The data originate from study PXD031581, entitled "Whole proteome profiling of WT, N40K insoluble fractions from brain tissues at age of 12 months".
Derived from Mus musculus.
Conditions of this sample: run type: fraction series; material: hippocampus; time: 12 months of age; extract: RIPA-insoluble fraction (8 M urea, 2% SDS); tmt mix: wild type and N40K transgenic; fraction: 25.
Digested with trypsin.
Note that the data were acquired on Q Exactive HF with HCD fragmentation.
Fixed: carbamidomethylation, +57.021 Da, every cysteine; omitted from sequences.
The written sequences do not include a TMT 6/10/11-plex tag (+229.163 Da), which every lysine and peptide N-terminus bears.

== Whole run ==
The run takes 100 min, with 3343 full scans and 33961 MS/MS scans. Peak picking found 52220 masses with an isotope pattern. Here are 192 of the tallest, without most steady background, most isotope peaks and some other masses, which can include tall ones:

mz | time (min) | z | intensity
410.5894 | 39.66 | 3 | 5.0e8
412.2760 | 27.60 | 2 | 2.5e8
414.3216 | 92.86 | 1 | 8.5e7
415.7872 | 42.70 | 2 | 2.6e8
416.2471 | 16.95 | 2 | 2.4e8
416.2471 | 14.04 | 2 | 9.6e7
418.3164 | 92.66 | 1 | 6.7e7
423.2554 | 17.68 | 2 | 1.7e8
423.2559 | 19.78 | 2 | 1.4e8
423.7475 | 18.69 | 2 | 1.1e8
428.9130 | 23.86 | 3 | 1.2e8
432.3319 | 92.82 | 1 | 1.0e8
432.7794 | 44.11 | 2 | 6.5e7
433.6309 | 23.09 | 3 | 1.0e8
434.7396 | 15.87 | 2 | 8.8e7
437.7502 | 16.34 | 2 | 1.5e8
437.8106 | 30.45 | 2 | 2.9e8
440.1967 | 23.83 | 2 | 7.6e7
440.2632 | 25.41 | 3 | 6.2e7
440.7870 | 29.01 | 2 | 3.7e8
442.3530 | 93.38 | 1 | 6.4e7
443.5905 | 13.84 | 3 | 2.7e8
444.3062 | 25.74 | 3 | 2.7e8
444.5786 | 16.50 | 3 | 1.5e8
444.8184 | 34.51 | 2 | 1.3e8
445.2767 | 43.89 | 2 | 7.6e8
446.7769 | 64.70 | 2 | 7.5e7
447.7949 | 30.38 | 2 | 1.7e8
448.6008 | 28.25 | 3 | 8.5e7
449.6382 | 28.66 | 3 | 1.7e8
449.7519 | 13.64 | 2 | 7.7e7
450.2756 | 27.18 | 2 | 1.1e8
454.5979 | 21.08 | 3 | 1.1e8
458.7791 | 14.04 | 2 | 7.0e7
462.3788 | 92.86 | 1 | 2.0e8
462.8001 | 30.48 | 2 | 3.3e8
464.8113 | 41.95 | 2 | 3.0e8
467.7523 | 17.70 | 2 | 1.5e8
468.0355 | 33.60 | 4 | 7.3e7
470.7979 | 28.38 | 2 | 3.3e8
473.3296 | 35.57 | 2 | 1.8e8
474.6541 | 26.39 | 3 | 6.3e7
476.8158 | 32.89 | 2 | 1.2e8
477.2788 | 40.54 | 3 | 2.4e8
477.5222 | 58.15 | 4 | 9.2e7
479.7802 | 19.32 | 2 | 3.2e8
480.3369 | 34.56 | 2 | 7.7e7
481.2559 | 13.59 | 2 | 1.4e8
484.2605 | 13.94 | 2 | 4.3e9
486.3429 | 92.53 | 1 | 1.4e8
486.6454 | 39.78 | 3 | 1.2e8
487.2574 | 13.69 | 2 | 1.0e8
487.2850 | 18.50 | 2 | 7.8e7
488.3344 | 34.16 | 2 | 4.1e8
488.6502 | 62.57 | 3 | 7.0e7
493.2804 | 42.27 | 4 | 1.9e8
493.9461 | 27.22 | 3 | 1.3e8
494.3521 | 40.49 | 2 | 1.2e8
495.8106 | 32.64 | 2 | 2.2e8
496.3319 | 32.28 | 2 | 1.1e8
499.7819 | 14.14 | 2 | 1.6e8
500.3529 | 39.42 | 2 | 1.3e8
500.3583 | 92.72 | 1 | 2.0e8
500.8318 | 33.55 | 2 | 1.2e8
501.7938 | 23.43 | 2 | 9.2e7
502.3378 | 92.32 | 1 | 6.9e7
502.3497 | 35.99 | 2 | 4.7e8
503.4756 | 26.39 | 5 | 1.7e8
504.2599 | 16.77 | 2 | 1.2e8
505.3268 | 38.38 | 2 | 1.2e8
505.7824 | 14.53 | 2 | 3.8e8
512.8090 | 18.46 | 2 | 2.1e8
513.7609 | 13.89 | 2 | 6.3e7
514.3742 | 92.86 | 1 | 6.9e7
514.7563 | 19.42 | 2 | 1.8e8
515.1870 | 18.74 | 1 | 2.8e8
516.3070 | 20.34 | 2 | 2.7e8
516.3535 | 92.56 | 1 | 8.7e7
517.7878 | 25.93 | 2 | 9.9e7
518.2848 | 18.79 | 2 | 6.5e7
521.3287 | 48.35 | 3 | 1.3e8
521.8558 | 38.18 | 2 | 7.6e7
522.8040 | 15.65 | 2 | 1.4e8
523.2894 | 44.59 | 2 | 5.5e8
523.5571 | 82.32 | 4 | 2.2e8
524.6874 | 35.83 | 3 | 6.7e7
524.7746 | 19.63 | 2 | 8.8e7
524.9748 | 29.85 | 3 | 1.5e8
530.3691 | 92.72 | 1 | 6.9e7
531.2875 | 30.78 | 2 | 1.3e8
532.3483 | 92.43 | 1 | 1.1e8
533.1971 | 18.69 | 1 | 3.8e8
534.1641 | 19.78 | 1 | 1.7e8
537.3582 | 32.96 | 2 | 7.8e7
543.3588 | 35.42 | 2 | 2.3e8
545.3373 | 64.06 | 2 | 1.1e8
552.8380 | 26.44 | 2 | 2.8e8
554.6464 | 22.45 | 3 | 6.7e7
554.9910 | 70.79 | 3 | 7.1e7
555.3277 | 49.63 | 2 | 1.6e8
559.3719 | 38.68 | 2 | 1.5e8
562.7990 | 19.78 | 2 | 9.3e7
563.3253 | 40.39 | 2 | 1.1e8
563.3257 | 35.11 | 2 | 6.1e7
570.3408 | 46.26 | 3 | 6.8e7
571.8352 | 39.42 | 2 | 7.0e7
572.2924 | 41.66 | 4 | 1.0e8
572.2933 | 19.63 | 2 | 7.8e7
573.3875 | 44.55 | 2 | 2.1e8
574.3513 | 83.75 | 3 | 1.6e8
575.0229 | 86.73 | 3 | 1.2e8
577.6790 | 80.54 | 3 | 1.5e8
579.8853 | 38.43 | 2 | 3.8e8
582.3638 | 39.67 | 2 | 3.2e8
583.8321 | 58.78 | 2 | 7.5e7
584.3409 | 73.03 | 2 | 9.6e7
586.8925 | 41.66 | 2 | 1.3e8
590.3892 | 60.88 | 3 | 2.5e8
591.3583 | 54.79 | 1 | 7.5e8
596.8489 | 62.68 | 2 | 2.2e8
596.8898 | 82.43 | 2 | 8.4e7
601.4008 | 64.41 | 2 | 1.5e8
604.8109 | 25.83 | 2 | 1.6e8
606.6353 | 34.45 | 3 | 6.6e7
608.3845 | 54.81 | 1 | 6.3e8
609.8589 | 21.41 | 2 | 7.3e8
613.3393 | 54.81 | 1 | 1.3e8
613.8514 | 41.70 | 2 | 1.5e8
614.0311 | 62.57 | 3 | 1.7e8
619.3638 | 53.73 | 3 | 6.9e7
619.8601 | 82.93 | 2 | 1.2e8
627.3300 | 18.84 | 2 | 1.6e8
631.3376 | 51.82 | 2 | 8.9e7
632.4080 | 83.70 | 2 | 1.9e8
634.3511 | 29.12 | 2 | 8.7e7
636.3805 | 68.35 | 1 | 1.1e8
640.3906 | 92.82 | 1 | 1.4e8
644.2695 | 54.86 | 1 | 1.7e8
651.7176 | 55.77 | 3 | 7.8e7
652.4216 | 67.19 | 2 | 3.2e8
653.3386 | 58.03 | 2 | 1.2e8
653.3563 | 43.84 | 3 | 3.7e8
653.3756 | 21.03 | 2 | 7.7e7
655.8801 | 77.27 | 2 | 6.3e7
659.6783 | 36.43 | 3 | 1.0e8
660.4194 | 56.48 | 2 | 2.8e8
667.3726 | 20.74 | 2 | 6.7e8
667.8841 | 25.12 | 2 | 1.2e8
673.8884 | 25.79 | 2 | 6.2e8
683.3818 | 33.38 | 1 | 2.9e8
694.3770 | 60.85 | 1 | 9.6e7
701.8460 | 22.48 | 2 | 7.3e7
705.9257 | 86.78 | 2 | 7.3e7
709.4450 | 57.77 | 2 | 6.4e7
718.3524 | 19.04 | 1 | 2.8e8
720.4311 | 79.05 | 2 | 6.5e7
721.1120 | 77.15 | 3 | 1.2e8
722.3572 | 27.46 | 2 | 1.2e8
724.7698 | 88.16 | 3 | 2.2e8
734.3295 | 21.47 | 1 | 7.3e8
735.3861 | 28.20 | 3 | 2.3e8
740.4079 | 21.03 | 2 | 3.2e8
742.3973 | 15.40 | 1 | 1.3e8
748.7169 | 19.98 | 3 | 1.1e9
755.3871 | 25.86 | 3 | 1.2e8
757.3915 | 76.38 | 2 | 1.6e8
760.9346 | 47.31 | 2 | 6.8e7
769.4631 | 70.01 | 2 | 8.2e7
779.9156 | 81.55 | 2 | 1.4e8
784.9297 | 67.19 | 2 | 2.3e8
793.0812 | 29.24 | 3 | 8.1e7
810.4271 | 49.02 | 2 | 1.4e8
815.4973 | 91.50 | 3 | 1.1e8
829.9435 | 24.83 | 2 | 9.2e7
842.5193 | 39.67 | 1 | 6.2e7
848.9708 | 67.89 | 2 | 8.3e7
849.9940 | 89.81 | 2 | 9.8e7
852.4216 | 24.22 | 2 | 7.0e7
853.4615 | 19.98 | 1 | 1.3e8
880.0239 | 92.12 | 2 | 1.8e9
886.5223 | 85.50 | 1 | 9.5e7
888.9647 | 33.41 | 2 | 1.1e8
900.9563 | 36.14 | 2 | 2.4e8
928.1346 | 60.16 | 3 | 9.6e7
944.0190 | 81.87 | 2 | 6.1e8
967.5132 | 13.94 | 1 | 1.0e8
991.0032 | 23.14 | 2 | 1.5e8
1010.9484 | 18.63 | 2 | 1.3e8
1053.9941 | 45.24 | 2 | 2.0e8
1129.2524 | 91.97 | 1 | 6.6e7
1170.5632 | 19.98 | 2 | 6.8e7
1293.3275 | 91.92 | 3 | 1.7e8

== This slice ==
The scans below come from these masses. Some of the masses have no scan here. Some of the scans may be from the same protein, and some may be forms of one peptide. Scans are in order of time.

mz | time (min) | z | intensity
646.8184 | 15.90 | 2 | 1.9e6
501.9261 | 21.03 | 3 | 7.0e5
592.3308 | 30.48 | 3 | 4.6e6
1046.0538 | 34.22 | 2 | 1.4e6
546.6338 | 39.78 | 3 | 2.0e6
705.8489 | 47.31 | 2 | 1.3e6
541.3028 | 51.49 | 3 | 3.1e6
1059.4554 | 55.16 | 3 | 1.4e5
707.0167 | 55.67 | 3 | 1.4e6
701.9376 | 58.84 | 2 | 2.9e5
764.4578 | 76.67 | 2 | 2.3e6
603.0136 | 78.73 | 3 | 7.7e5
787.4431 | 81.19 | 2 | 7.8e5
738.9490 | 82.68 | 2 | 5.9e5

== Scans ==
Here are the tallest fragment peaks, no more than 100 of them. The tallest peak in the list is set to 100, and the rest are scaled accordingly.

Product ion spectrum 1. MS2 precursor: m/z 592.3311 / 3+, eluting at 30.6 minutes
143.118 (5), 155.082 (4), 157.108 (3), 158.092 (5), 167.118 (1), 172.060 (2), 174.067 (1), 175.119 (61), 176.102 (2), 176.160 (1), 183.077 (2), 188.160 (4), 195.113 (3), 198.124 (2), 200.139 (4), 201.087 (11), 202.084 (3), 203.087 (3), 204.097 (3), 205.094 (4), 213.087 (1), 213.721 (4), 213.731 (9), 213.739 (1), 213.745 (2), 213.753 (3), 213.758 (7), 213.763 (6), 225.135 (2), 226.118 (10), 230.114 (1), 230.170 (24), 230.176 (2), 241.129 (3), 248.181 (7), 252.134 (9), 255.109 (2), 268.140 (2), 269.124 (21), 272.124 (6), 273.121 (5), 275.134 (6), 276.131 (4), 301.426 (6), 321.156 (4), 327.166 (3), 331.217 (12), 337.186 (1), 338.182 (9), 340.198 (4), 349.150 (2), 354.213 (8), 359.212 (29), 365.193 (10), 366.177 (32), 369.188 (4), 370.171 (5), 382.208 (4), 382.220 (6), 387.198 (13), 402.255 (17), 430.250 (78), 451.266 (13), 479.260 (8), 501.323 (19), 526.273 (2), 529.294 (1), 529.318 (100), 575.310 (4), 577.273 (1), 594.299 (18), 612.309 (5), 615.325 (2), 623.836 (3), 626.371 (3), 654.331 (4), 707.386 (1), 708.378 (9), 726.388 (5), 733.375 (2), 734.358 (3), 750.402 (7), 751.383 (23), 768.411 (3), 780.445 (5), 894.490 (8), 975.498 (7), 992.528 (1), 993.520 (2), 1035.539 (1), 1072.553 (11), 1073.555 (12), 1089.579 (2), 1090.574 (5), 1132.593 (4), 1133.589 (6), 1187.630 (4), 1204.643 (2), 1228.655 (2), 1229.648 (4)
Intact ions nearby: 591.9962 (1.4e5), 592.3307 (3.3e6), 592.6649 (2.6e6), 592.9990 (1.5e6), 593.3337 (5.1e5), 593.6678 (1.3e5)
Matched peaks:
155.082: internal-PG
157.108: y1-H2O
158.092: y1-NH3
167.118: internal-PP-CO
175.119: y1
195.113: internal-PP
198.124: internal-PQ-CO
213.087: internal-PD
226.118: internal-PQ
230.170: tag ion
252.134: internal-PPG
269.124: internal-PGN
273.121: y2-NH3
331.217: a1
359.212: b1
366.177: internal-PPGN
369.188: y3-H2O
370.171: y3-NH3
382.208: internal-PGNI
382.220: internal-PQR
387.198: y3
402.255: a2
430.250: b2
479.260: internal-PPGNI
501.323: a3
526.273: y4-NH3
529.318: b3
575.310: y10(2+)
594.299: internal-PQRPD
615.325: y11-NH3(2+)
623.836: y11(2+)
626.371: b4
654.331: y5-NH3
750.402: y6-H2O
751.383: y6-NH3
768.411: y6
780.445: b6
894.490: b7
1035.539: y9-NH3
1132.593: y10-NH3
1133.589: y10-NH3 iso1
1228.655: y11-H2O
1229.648: y11-NH3
Proposed peptides:
- EAVPPGNIPQRPDR (secure, 99%)
From: Leucine-rich repeat-containing protein 7 (Lrrc7, Q80TE7)

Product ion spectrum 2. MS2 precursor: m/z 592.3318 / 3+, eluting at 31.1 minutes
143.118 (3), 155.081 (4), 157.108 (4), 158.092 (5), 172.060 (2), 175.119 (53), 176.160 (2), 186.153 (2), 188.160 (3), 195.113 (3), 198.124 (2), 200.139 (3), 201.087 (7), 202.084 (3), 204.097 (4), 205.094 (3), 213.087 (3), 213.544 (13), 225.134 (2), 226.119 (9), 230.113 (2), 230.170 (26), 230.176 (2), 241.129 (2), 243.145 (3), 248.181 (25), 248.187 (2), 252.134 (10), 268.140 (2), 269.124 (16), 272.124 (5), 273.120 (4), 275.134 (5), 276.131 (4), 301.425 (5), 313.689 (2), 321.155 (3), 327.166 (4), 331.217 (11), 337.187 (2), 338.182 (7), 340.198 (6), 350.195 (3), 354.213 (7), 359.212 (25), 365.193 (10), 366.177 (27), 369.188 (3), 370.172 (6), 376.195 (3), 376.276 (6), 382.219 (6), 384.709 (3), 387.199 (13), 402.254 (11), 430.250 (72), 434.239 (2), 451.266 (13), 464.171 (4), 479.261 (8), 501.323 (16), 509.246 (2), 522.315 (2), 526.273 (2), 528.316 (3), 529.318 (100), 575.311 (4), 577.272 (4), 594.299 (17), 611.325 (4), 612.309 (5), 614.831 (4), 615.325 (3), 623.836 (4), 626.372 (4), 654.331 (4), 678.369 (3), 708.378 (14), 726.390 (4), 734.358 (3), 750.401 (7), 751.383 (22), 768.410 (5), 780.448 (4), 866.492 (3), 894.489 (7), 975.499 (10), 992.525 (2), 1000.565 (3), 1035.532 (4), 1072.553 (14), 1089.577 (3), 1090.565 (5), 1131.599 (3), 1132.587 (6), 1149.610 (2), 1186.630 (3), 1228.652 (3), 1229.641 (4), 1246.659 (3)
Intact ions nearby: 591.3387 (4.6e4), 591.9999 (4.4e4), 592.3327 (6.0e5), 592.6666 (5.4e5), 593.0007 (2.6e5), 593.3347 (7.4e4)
The same precursor as scan 1. Shared peaks include that scan's b4, b6, b7, y1, y3, y6, y10(2+) and y11(2+).
Matched peaks:
155.081: internal-PG
157.108: y1-H2O
158.092: y1-NH3
175.119: y1
195.113: internal-PP
198.124: internal-PQ-CO
213.087: internal-PD
226.119: internal-PQ
230.170: tag ion
252.134: internal-PPG
269.124: internal-PGN
273.120: y2-NH3
331.217: a1
359.212: b1
366.177: internal-PPGN
369.188: y3-H2O
370.172: y3-NH3
376.195: y6-NH3(2+)
382.219: internal-PQR
384.709: y6(2+)
387.199: y3
402.254: a2
430.250: b2
479.261: internal-PPGNI
501.323: a3
526.273: y4-NH3
529.318: b3
575.311: y10(2+)
594.299: internal-PQRPD
614.831: y11-H2O(2+)
615.325: y11-NH3(2+)
623.836: y11(2+)
626.372: b4
654.331: y5-NH3
750.401: y6-H2O
751.383: y6-NH3
768.410: y6
780.448: b6
866.492: a7
894.489: b7
1035.532: y9-NH3
1131.599: y10-H2O
1132.587: y10-NH3
1149.610: y10
1228.652: y11-H2O
1229.641: y11-NH3
1246.659: y11
Proposed peptides:
- EAVPPGNIPQRPDR (secure, 99%)
From: Leucine-rich repeat-containing protein 7 (Lrrc7, Q80TE7)

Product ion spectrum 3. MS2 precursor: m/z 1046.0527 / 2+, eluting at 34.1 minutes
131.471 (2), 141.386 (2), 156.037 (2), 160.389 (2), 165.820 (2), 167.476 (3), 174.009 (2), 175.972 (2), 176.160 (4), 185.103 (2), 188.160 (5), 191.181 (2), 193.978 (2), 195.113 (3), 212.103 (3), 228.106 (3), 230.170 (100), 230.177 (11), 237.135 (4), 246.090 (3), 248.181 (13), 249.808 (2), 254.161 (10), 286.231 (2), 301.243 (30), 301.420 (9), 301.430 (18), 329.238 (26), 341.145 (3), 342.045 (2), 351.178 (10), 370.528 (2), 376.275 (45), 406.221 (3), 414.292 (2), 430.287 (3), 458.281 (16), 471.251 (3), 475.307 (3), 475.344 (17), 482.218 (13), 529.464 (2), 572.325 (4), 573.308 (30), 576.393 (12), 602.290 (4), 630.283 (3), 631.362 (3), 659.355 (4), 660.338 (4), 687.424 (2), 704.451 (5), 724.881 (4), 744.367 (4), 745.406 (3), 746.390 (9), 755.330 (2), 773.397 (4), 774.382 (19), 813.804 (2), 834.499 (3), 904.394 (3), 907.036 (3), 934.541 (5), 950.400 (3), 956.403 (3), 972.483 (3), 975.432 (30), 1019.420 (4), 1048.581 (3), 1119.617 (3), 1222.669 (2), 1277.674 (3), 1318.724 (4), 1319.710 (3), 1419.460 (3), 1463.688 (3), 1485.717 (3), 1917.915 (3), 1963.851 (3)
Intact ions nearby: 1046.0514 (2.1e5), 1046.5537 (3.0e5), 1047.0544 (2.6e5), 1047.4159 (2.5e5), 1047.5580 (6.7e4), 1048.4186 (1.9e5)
Matched peaks:
230.170: tag ion
301.243: a1
329.238: b1
376.275: y1
430.287: a2
458.281: b2
475.344: y2
573.308: b3
576.393: y3
660.338: b4
687.424: y4-NH3
704.451: y4
746.390: a5
774.382: b5
934.541: y6
972.483: b7
1048.581: y7
1119.617: y8
Proposed peptides:
- VEN(+0.98)SNPTANTEQTVK (probable, 90%)
- VENSN(+0.98)PTANTEQTVK (outside chance, 5%)
From: Leucine-rich repeat-containing protein 7 (Lrrc7, Q80TE7)

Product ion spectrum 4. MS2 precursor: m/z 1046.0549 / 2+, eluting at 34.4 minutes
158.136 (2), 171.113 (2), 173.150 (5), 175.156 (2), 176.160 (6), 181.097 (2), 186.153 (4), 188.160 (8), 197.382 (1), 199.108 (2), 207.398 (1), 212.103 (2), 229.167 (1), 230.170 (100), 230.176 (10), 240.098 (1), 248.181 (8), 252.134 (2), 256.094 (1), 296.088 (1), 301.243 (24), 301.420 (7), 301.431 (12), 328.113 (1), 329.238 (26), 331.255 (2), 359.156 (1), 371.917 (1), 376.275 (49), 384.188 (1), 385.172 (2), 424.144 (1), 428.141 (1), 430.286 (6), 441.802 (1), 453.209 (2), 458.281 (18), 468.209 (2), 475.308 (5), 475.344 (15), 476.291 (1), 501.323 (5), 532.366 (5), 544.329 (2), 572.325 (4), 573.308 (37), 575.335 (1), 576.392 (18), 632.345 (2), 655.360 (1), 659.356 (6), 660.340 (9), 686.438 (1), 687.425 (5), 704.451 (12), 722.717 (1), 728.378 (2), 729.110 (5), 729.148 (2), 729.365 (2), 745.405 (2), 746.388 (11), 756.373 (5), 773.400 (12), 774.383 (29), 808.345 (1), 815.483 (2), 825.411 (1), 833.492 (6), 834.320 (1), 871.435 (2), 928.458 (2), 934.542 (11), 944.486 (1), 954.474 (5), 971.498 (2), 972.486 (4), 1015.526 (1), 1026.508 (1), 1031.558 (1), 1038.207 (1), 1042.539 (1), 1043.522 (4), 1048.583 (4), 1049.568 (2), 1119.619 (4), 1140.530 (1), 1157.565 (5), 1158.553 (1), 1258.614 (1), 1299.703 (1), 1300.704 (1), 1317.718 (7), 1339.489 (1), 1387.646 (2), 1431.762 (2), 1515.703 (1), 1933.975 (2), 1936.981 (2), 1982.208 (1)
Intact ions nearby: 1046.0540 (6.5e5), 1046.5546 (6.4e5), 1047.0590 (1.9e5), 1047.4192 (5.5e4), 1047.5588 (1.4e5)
Same precursor as scan 3 and at about the same time. The peaks in common include scan 3's b7, y1, y2, y3, y4, y6, y7 and y8.
Matched peaks:
171.113: internal-PT-CO
181.097: internal-PT-H2O
199.108: internal-PT
212.103: internal-NP
230.170: tag ion
301.243: a1
329.238: b1
359.156: internal-TEQ
376.275: y1
384.188: internal-NPTA
430.286: a2
458.281: b2
475.344: y2
573.308: b3
576.392: y3
632.345: a4
660.340: b4
686.438: y4-H2O
687.425: y4-NH3
704.451: y4
746.388: a5
756.373: b5-H2O
774.383: b5
815.483: y5-H2O
833.492: y5
871.435: b6
934.542: y6
944.486: a7
954.474: b7-H2O
972.486: b7
1015.526: a8
1031.558: y7-NH3
1043.522: b8
1048.583: y7
1119.619: y8
1140.530: b9-NH3
1157.565: b9
1258.614: b10
1299.703: y10-H2O
1300.704: y10-NH3
1317.718: y10
1387.646: b11
1431.762: y11
1515.703: b12
Proposed peptides:
- VEN(+0.98)SNPTANTEQTVK (secure, 98%)
From: Leucine-rich repeat-containing protein 7 (Lrrc7, Q80TE7)

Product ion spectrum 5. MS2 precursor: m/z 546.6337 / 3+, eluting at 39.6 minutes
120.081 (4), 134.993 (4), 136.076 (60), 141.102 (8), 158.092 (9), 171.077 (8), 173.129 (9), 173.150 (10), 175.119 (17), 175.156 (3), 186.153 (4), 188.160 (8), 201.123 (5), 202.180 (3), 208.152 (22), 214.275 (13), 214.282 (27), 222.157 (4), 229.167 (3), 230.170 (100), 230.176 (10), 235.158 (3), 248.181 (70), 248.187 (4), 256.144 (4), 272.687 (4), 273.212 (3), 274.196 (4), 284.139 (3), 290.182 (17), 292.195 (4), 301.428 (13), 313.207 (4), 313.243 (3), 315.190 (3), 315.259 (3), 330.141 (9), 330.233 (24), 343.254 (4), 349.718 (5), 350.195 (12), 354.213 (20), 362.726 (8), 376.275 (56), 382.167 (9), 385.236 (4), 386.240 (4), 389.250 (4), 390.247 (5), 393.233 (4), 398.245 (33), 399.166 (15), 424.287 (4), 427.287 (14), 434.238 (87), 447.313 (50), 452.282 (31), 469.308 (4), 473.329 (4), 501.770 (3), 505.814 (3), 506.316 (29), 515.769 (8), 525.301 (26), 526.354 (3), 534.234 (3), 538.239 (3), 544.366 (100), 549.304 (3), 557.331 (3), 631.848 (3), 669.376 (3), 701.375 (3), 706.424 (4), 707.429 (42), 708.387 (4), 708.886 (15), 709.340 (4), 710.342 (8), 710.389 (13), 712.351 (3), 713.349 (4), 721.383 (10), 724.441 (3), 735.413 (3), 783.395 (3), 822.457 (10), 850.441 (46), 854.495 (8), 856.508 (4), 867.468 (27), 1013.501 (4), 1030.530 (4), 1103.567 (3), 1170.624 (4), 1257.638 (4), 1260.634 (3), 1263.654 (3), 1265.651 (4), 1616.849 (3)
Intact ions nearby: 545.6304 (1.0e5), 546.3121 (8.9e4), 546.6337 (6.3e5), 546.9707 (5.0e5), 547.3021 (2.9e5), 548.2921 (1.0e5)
Matched peaks:
136.076: Y immonium
230.170: tag ion
272.687: y3(2+)
376.275: y1
399.166: internal-PWD
447.313: y2
469.308: b2-CH4SO
525.301: precursor-CH4SO(3+)
526.354: y3-H2O
544.366: y3
707.429: y4
822.457: y5
867.468: b5-CH4SO
1030.530: b6-CH4SO
Proposed peptides:
- M(+15.99)RPWDYPAK (probable, 95%)
From: Small ribosomal subunit protein mS34 (Mrps34, Q9JIK9)

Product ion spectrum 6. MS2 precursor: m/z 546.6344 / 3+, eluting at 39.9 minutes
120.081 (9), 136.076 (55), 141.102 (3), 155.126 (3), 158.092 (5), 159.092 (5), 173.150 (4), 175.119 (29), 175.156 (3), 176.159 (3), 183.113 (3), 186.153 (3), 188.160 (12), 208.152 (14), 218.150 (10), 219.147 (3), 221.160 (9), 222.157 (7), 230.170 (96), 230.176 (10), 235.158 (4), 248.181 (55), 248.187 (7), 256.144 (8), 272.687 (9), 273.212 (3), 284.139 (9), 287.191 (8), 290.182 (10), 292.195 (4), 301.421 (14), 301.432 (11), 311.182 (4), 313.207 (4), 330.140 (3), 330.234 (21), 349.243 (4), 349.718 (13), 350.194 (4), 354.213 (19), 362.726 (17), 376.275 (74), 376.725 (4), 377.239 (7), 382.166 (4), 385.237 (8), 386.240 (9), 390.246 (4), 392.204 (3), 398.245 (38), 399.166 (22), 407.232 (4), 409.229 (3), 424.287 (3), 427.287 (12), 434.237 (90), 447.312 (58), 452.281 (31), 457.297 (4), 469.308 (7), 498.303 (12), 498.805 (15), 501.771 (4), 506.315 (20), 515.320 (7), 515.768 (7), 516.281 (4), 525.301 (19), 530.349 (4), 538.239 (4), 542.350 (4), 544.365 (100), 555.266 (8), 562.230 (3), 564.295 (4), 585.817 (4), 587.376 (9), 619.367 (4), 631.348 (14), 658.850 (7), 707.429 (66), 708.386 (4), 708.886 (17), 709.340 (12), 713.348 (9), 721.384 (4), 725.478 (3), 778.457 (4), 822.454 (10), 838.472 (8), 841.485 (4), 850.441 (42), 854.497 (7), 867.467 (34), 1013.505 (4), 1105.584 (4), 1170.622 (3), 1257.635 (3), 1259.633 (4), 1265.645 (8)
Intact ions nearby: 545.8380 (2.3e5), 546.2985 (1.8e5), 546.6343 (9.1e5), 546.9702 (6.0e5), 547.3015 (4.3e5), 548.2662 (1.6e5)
The same precursor as scan 5 and at about the same time. The peaks in common include that scan's y1, y2, y3, y3(2+), y4 and y5.
Matched peaks:
136.076: Y immonium
159.092: W immonium
230.170: tag ion
272.687: y3(2+)
376.275: y1
399.166: internal-PWD
447.312: y2
469.308: b2-CH4SO
516.281: b2-NH3
525.301: precursor-CH4SO(3+)
544.365: y3
555.266: internal-RPWD
562.230: internal-PWDY
631.348: y8(2+)
707.429: y4
822.454: y5
867.467: b5-CH4SO
1105.584: y7
Proposed peptides:
- M(+15.99)RPWDYPAK (secure, 99%)
From: Small ribosomal subunit protein mS34 (Mrps34, Q9JIK9)

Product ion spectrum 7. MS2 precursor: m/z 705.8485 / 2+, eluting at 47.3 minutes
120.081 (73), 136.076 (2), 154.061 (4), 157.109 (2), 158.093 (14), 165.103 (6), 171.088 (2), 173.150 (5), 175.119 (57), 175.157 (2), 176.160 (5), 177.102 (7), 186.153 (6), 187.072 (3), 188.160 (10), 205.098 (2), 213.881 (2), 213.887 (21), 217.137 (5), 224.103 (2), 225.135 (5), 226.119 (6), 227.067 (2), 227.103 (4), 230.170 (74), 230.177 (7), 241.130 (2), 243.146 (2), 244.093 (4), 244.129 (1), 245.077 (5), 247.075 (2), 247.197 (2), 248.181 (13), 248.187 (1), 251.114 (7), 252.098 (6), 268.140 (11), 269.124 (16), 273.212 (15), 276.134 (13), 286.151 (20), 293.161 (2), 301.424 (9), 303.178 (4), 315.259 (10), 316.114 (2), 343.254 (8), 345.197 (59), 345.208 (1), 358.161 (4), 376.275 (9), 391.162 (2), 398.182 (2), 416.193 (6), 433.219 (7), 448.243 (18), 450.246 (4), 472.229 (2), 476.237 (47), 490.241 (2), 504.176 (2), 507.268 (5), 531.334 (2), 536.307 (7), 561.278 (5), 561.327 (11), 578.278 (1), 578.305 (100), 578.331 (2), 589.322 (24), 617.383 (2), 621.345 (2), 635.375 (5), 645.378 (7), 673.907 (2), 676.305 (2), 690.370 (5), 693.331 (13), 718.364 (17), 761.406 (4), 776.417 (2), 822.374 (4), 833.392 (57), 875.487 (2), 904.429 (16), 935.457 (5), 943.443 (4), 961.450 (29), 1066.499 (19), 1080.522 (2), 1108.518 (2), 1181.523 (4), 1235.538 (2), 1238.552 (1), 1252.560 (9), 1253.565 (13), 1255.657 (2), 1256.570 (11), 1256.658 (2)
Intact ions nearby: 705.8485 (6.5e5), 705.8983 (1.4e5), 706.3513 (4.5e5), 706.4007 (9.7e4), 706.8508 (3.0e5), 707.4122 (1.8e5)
Matched peaks:
120.081: F immonium
157.109: y1-H2O
158.093: y1-NH3
175.119: y1
177.102: internal-GF-CO
187.072: internal-DA
205.098: internal-GF
227.067: internal-ED-H2O
230.170: tag ion
244.093: internal-DAG
245.077: internal-ED
276.134: internal-FQ
286.151: y2-NH3
303.178: y2
316.114: internal-EDA
345.197: b1
358.161: internal-IED
391.162: internal-DAGF
433.219: y3-NH3
448.243: a2
450.246: y3
476.237: b2
490.241: y4-NH3
507.268: y4
561.278: y5-NH3
561.327: a3
578.305: y5
589.322: b3
676.305: y6-NH3
690.370: a4
693.331: y6
718.364: b4
822.374: y7
833.392: b5
904.429: b6
935.457: y8
943.443: b7-H2O
961.450: b7
1066.499: y9
1080.522: a8
1108.518: b8
Proposed peptides:
- DMIEDAGFQR (secure, 99%)
From: 2-methoxy-6-polyprenyl-1,4-benzoquinol methylase, mitochondrial (Coq5, Q9CXI0)

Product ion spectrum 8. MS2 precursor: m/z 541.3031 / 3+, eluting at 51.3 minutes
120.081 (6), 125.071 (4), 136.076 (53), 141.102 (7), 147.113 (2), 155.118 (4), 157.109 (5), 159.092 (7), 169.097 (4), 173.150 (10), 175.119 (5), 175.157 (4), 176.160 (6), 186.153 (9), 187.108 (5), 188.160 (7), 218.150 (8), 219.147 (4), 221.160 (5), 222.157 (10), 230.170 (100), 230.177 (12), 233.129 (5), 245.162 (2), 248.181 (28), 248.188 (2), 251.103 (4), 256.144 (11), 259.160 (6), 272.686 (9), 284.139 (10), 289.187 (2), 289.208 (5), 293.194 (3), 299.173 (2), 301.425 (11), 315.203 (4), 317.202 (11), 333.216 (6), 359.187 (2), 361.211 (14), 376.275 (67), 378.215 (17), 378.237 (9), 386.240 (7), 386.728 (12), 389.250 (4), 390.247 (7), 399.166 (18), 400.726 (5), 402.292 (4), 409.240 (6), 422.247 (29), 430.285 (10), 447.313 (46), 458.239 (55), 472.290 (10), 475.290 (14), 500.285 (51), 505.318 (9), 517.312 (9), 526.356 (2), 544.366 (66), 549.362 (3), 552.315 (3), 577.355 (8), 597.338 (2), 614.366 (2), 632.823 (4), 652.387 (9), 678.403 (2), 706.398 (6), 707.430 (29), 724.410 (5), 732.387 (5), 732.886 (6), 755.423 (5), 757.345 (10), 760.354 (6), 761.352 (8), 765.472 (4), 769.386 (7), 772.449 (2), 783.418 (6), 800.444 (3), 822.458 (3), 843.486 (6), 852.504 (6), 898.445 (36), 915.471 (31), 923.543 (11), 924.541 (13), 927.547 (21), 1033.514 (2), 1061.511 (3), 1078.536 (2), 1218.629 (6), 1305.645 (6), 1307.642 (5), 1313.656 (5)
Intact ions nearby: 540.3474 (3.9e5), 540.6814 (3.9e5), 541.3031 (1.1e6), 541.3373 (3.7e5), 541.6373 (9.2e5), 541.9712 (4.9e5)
Compared with scan 5, this peptide measures about 15.99 Da lighter. Shared peaks include scan 5's y1, y2, y3, y3(2+), y4 and y5.
Matched peaks:
136.076: Y immonium
141.102: internal-PA-CO
159.092: W immonium
169.097: internal-PA
230.170: tag ion
256.144: internal-PW-CO
259.160: b2(2+)
272.686: y3(2+)
284.139: internal-PW
299.173: b3-NH3(2+)
333.216: a1
361.211: b1
376.275: y1
399.166: internal-PWD
400.726: b4(2+)
430.285: y2-NH3
447.313: y2
458.239: b5(2+)
500.285: b2-NH3
517.312: b2
526.356: y3-H2O
544.366: y3
597.338: b3-NH3
614.366: b3
707.430: y4
772.449: a4
783.418: b4-NH3
800.444: b4
822.458: y5
898.445: b5-NH3
915.471: b5
1061.511: b6-NH3
1078.536: b6
Proposed peptides:
- MRPWDYPAK (secure, 99%)
From: Small ribosomal subunit protein mS34 (Mrps34, Q9JIK9)

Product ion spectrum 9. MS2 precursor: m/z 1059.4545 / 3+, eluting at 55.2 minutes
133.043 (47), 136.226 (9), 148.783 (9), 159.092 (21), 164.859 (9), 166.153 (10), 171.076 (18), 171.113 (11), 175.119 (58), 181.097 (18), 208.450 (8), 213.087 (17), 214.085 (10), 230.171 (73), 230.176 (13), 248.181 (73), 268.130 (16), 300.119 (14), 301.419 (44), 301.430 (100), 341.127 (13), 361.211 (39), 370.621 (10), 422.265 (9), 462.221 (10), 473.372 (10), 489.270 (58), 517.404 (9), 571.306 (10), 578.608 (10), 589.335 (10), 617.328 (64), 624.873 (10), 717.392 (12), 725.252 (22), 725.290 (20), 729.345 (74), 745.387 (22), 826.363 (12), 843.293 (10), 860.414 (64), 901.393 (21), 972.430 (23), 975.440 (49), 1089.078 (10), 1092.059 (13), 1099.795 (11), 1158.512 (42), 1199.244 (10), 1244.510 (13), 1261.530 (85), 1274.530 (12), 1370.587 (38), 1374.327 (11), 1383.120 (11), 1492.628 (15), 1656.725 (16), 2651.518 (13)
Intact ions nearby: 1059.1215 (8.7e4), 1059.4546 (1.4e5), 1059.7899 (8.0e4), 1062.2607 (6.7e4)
Matched peaks:
133.043: C(cam) immonium
159.092: W immonium
175.119: y1
213.087: internal-PD
230.171: tag ion
300.119: internal-SPD
361.211: b1
489.270: b3
589.335: a4
617.328: b4
717.392: a5
729.345: y6
745.387: b5
826.363: y7-H2O
860.414: b6
901.393: y8
972.430: y9
975.440: b7
1158.512: y10
1244.510: b10-NH3
1261.530: b10
1370.587: y12
Proposed peptides:
- MGAQQDDGNDVCPTSPDWAGDMTQGHR as its M+1 isotope (secure, 99%)
From: Rho guanine nucleotide exchange factor 17 (Arhgef17, Q80U35)

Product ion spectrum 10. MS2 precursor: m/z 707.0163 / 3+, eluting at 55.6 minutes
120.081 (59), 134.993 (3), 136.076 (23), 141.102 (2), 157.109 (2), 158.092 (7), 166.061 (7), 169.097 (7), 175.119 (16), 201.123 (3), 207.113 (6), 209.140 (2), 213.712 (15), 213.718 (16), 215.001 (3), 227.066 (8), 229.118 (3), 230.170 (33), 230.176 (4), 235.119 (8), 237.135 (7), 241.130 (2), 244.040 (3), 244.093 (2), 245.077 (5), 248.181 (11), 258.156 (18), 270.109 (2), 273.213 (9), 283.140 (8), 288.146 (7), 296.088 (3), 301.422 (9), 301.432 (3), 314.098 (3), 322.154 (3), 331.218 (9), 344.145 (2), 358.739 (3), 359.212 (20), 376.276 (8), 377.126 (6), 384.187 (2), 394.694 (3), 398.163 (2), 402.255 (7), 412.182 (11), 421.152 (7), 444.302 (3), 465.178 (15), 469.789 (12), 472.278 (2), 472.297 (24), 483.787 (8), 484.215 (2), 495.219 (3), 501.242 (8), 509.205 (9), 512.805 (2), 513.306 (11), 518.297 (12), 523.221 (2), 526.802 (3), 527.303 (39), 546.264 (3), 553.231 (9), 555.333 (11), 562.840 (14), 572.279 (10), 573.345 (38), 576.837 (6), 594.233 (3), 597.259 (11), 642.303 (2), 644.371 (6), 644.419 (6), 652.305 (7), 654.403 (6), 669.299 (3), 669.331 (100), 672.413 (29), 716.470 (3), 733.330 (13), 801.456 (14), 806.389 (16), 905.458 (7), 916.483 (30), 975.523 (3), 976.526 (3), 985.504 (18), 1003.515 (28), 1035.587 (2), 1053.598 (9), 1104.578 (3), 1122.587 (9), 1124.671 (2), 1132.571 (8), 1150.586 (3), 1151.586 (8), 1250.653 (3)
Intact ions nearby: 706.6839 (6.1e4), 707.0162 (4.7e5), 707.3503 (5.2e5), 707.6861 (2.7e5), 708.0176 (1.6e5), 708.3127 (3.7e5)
Matched peaks:
120.081: F immonium
157.109: y1-H2O
158.092: y1-NH3
175.119: y1
230.170: tag ion
258.156: y2-CH4SO
283.140: internal-PAN
322.154: y2
331.218: a1
344.145: internal-VED
359.212: b1
412.182: internal-PANE
444.302: a2
472.297: b2
501.242: y4-CH4SO
555.333: b3-H2O
572.279: y5-CH4SO
573.345: b3
644.419: a4
654.403: b4-H2O
669.331: y6-CH4SO
672.413: b4
733.330: y6
801.456: b5
806.389: y7-CH4SO
905.458: y8-CH4SO
916.483: b6
975.523: a7
976.526: a7 iso1
985.504: b7-H2O
1003.515: b7
1122.587: a8
1132.571: b8-H2O
1150.586: b8
Proposed peptides:
- EITVEDSFVHPANEM(+15.99)R (secure, 99%)
From: Leucine-rich repeat-containing protein 7 (Lrrc7, Q80TE7)

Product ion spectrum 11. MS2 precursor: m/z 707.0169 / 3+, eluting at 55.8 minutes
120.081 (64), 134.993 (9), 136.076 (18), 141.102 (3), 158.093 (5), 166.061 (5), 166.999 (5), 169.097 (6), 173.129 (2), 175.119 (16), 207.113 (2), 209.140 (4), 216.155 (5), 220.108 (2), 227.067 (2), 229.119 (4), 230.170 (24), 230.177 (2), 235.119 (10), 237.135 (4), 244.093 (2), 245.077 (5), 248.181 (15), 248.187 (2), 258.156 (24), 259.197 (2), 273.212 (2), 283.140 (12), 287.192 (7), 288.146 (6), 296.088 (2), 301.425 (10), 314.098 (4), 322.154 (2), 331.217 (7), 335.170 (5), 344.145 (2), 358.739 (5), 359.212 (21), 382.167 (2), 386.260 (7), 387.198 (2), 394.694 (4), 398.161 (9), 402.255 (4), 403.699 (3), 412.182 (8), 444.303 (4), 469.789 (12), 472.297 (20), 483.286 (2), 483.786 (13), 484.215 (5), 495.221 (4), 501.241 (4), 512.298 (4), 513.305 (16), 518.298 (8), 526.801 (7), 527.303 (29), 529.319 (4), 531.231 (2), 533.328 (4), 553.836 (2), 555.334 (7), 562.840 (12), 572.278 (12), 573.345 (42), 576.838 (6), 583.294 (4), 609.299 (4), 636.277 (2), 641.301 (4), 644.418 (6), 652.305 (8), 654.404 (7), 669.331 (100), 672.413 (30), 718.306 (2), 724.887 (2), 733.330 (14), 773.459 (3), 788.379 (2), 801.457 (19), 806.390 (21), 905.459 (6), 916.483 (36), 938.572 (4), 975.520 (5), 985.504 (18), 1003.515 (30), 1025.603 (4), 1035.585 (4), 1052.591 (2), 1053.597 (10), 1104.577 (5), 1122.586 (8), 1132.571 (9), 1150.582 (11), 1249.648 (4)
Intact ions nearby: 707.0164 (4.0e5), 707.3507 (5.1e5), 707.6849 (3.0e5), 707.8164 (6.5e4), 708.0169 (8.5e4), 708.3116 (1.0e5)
The same precursor as scan 10 and at about the same time. Recurring here: scan 10's b4, b5, b6, b7, b8, y1, y2 and y6.
Matched peaks:
120.081: F immonium
158.093: y1-NH3
175.119: y1
230.170: tag ion
258.156: y2-CH4SO
283.140: internal-PAN
322.154: y2
331.217: a1
344.145: internal-VED
359.212: b1
387.198: y3-CH4SO
412.182: internal-PANE
444.303: a2
472.297: b2
501.241: y4-CH4SO
555.334: b3-H2O
572.278: y5-CH4SO
573.345: b3
636.277: y5
644.418: a4
654.404: b4-H2O
669.331: y6-CH4SO
672.413: b4
733.330: y6
773.459: a5
801.457: b5
806.390: y7-CH4SO
905.459: y8-CH4SO
916.483: b6
975.520: a7
985.504: b7-H2O
1003.515: b7
1122.586: a8
1132.571: b8-H2O
1150.582: b8
1249.648: b9
Proposed peptides:
- EITVEDSFVHPANEM(+15.99)R (secure, 99%)
From: Leucine-rich repeat-containing protein 7 (Lrrc7, Q80TE7)

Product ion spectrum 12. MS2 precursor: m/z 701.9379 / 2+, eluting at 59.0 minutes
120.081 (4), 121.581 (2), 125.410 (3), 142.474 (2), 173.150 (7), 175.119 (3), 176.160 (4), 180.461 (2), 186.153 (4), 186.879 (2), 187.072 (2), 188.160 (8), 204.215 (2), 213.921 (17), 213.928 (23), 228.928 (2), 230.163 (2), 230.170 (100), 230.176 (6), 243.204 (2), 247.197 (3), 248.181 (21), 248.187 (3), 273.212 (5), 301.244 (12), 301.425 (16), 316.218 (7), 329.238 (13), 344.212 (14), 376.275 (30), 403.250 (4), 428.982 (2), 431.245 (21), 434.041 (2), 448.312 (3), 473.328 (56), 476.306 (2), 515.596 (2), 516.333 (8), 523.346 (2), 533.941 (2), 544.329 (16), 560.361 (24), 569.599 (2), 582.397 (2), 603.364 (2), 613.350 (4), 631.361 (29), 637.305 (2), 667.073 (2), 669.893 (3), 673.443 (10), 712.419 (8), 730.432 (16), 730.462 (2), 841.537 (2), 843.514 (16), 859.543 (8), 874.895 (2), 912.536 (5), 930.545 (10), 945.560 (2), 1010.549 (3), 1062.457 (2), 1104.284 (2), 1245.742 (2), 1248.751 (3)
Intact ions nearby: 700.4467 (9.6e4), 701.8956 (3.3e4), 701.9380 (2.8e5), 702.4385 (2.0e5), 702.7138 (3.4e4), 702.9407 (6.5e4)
Matched peaks:
230.170: tag ion
316.218: a1
344.212: b1
376.275: y1
403.250: a2
431.245: b2
473.328: y2
516.333: a3
544.329: b3
560.361: y3
603.364: a4
613.350: b4-H2O
631.361: b4
673.443: y4
712.419: b5-H2O
730.432: b5
841.537: y6-H2O
843.514: b6
859.543: y6
912.536: b7-H2O
930.545: b7
Proposed peptides:
- NSLSVLSPK (secure, 99%)
From: Volume-regulated anion channel subunit LRRC8C (Lrrc8c, Q8R502)

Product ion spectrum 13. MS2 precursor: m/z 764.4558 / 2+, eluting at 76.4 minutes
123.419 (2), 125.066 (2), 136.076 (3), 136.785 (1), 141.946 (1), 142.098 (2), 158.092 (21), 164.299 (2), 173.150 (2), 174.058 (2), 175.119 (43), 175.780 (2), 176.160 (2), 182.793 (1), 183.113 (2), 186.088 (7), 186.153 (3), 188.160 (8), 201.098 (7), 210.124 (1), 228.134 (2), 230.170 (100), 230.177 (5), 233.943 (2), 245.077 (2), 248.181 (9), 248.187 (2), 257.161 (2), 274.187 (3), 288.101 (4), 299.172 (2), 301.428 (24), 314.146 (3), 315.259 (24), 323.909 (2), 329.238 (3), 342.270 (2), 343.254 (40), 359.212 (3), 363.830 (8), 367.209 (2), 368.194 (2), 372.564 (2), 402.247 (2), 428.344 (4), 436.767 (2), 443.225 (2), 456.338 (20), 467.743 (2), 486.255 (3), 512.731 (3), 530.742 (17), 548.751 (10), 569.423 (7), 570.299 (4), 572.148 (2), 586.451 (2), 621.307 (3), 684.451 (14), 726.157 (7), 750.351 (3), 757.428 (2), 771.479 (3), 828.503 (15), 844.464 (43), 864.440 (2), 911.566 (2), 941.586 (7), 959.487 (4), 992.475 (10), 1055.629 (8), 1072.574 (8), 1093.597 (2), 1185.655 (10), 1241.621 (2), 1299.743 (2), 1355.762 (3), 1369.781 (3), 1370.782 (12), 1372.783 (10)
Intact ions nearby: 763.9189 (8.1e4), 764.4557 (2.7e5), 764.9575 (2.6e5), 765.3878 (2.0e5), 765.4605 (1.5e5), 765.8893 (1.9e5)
Matched peaks:
158.092: y1-NH3
175.119: y1
186.088: internal-NA
228.134: internal-IN
230.170: tag ion
257.161: y2-NH3
274.187: y2
299.172: internal-INA
314.146: internal-NAQ
315.259: a1
343.254: b1
402.247: y3
428.344: a2
456.338: b2
569.423: b3
570.299: y5-NH3
684.451: b4
757.428: y7
771.479: b5
828.503: b6
844.464: y8
941.586: b7
959.487: y9
1055.629: b8
1072.574: y10
1185.655: y11
Proposed peptides:
- LLLDSGINAQVR (secure, 99%)
From: Caskin-1 (Caskin1, Q6P9K8)

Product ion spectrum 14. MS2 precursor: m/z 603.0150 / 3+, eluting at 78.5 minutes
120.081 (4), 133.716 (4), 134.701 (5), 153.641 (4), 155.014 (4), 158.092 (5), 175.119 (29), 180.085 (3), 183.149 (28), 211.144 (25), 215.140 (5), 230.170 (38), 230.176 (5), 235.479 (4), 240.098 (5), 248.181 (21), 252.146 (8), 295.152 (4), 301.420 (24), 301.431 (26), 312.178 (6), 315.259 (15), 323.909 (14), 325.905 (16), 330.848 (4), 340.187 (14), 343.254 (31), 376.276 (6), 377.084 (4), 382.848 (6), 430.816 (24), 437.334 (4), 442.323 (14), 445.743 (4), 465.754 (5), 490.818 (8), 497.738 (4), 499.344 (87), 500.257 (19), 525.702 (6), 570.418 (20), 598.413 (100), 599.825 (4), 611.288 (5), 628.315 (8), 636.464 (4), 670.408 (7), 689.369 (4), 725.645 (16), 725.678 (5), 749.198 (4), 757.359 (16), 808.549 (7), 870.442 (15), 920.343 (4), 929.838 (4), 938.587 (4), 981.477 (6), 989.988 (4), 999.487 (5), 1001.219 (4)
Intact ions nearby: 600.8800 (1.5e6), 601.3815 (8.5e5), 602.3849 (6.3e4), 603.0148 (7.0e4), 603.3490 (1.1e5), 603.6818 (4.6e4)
Matched peaks:
158.092: y1-NH3
175.119: y1
183.149: internal-PL-CO
211.144: internal-PL
230.170: tag ion
295.152: y2-NH3
312.178: y2
315.259: a1
340.187: internal-PLE
343.254: b1
442.323: b2
499.344: b3
500.257: y4
570.418: a4
598.413: b4
611.288: y5-NH3
628.315: y5
757.359: y6
808.549: b6
870.442: y7
981.477: y8-H2O
999.487: y8
Proposed peptides:
- IVGVPLELEQSTHR (secure, 99%)
From: Leucine-rich repeat-containing protein 7 (Lrrc7, Q80TE7)

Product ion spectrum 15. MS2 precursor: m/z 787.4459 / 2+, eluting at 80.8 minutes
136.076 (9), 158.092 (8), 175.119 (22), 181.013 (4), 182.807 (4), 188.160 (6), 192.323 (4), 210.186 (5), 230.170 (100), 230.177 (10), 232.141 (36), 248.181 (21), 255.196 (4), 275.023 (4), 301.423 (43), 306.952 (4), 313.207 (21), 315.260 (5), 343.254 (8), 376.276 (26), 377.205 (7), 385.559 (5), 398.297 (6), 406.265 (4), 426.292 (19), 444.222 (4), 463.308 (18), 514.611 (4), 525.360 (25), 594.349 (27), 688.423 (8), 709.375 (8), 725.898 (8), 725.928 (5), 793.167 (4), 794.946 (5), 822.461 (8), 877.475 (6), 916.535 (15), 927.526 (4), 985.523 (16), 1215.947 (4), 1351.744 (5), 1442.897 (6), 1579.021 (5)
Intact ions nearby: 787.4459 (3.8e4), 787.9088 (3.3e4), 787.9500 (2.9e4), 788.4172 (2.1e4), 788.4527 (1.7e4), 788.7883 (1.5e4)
Matched peaks:
136.076: Y immonium
230.170: tag ion
376.276: y1
377.205: b1
426.292: b2-CH4SO
463.308: y2
525.360: b3-CH4SO
594.349: y3
688.423: b4-CH4SO
709.375: y4
822.461: y5
916.535: b6-CH4SO
985.523: y6
Proposed peptides:
- M(+15.99)LVYLDMSK (probable, 90%)
From: Leucine-rich repeat-containing protein 7 (Lrrc7, Q80TE7)

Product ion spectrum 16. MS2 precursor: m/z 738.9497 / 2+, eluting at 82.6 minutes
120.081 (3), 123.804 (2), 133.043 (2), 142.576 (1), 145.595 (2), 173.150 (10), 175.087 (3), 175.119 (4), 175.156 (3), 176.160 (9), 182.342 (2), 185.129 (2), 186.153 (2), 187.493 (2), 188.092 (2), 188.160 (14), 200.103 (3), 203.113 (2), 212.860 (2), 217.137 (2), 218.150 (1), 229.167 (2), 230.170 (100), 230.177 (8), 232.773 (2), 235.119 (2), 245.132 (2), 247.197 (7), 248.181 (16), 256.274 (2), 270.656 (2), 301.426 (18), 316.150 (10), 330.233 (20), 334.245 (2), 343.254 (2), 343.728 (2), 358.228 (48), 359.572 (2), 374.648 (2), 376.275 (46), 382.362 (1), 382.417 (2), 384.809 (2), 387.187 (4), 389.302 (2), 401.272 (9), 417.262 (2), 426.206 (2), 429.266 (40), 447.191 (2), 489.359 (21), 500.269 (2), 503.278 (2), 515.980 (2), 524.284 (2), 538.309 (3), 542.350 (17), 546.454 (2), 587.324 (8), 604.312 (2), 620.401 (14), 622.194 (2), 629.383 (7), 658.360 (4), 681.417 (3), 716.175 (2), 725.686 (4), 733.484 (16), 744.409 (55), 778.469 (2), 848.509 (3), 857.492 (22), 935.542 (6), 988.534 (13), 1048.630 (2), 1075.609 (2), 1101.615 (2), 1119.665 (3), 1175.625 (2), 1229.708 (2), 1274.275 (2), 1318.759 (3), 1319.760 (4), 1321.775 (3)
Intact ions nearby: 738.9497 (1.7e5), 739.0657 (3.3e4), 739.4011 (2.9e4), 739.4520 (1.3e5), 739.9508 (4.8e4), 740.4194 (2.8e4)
Matched peaks:
185.129: internal-AL
217.137: internal-LM-CO
230.170: tag ion
245.132: internal-LM
316.150: internal-LSD
330.233: a1
358.228: b1
376.275: y1
387.187: internal-ALSD
401.272: a2
429.266: b2
447.191: internal-SDLM
489.359: y2
542.350: b3
620.401: y3
629.383: b4
733.484: y4
744.409: b5
848.509: y5
857.492: b6
935.542: y6
988.534: b7
1048.630: y7
1101.615: b8
1119.665: y8
Proposed peptides:
- QALSDLMIK (secure, 99%)
From: Rho guanine nucleotide exchange factor 17 (Arhgef17, Q80U35)

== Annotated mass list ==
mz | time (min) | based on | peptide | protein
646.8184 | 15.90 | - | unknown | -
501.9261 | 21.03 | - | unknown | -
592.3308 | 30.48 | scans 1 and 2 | EAVPPGNIPQRPDR | Lrrc7
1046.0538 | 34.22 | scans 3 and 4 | VEN(+0.98)SNPTANTEQTVK | Lrrc7
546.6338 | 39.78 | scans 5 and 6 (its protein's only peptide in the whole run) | M(+15.99)RPWDYPAK | Mrps34 (rests on one peptide)
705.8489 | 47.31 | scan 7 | DMIEDAGFQR | Coq5
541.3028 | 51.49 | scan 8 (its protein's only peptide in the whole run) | MRPWDYPAK | Mrps34 (rests on one peptide)
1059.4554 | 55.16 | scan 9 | MGAQQDDGNDVCPTSPDWAGDMTQGHR as its M+1 isotope | Arhgef17
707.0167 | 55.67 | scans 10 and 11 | EITVEDSFVHPANEM(+15.99)R | Lrrc7
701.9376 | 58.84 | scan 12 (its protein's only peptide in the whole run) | NSLSVLSPK | Lrrc8c (rests on one peptide)
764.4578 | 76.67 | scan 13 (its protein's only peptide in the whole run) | LLLDSGINAQVR | Caskin1 (rests on one peptide)
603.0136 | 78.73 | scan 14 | IVGVPLELEQSTHR | Lrrc7
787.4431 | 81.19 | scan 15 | M(+15.99)LVYLDMSK | Lrrc7
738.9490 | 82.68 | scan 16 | QALSDLMIK | Arhgef17

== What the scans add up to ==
- Scans 1, 2, 3, 4, 10, 11, 14 and 15: 5 peptides of Leucine-rich repeat-containing protein 7 (Lrrc7, Q80TE7). These scans cover residues 231-239, 596-610, 623-638, 744-757 and 816-829 of its 1490 residues.
- Scans 9 and 16: 2 peptides of Rho guanine nucleotide exchange factor 17 (Arhgef17, Q80U35). These scans cover residues 597-623 and 1193-1201 of its 2057 residues.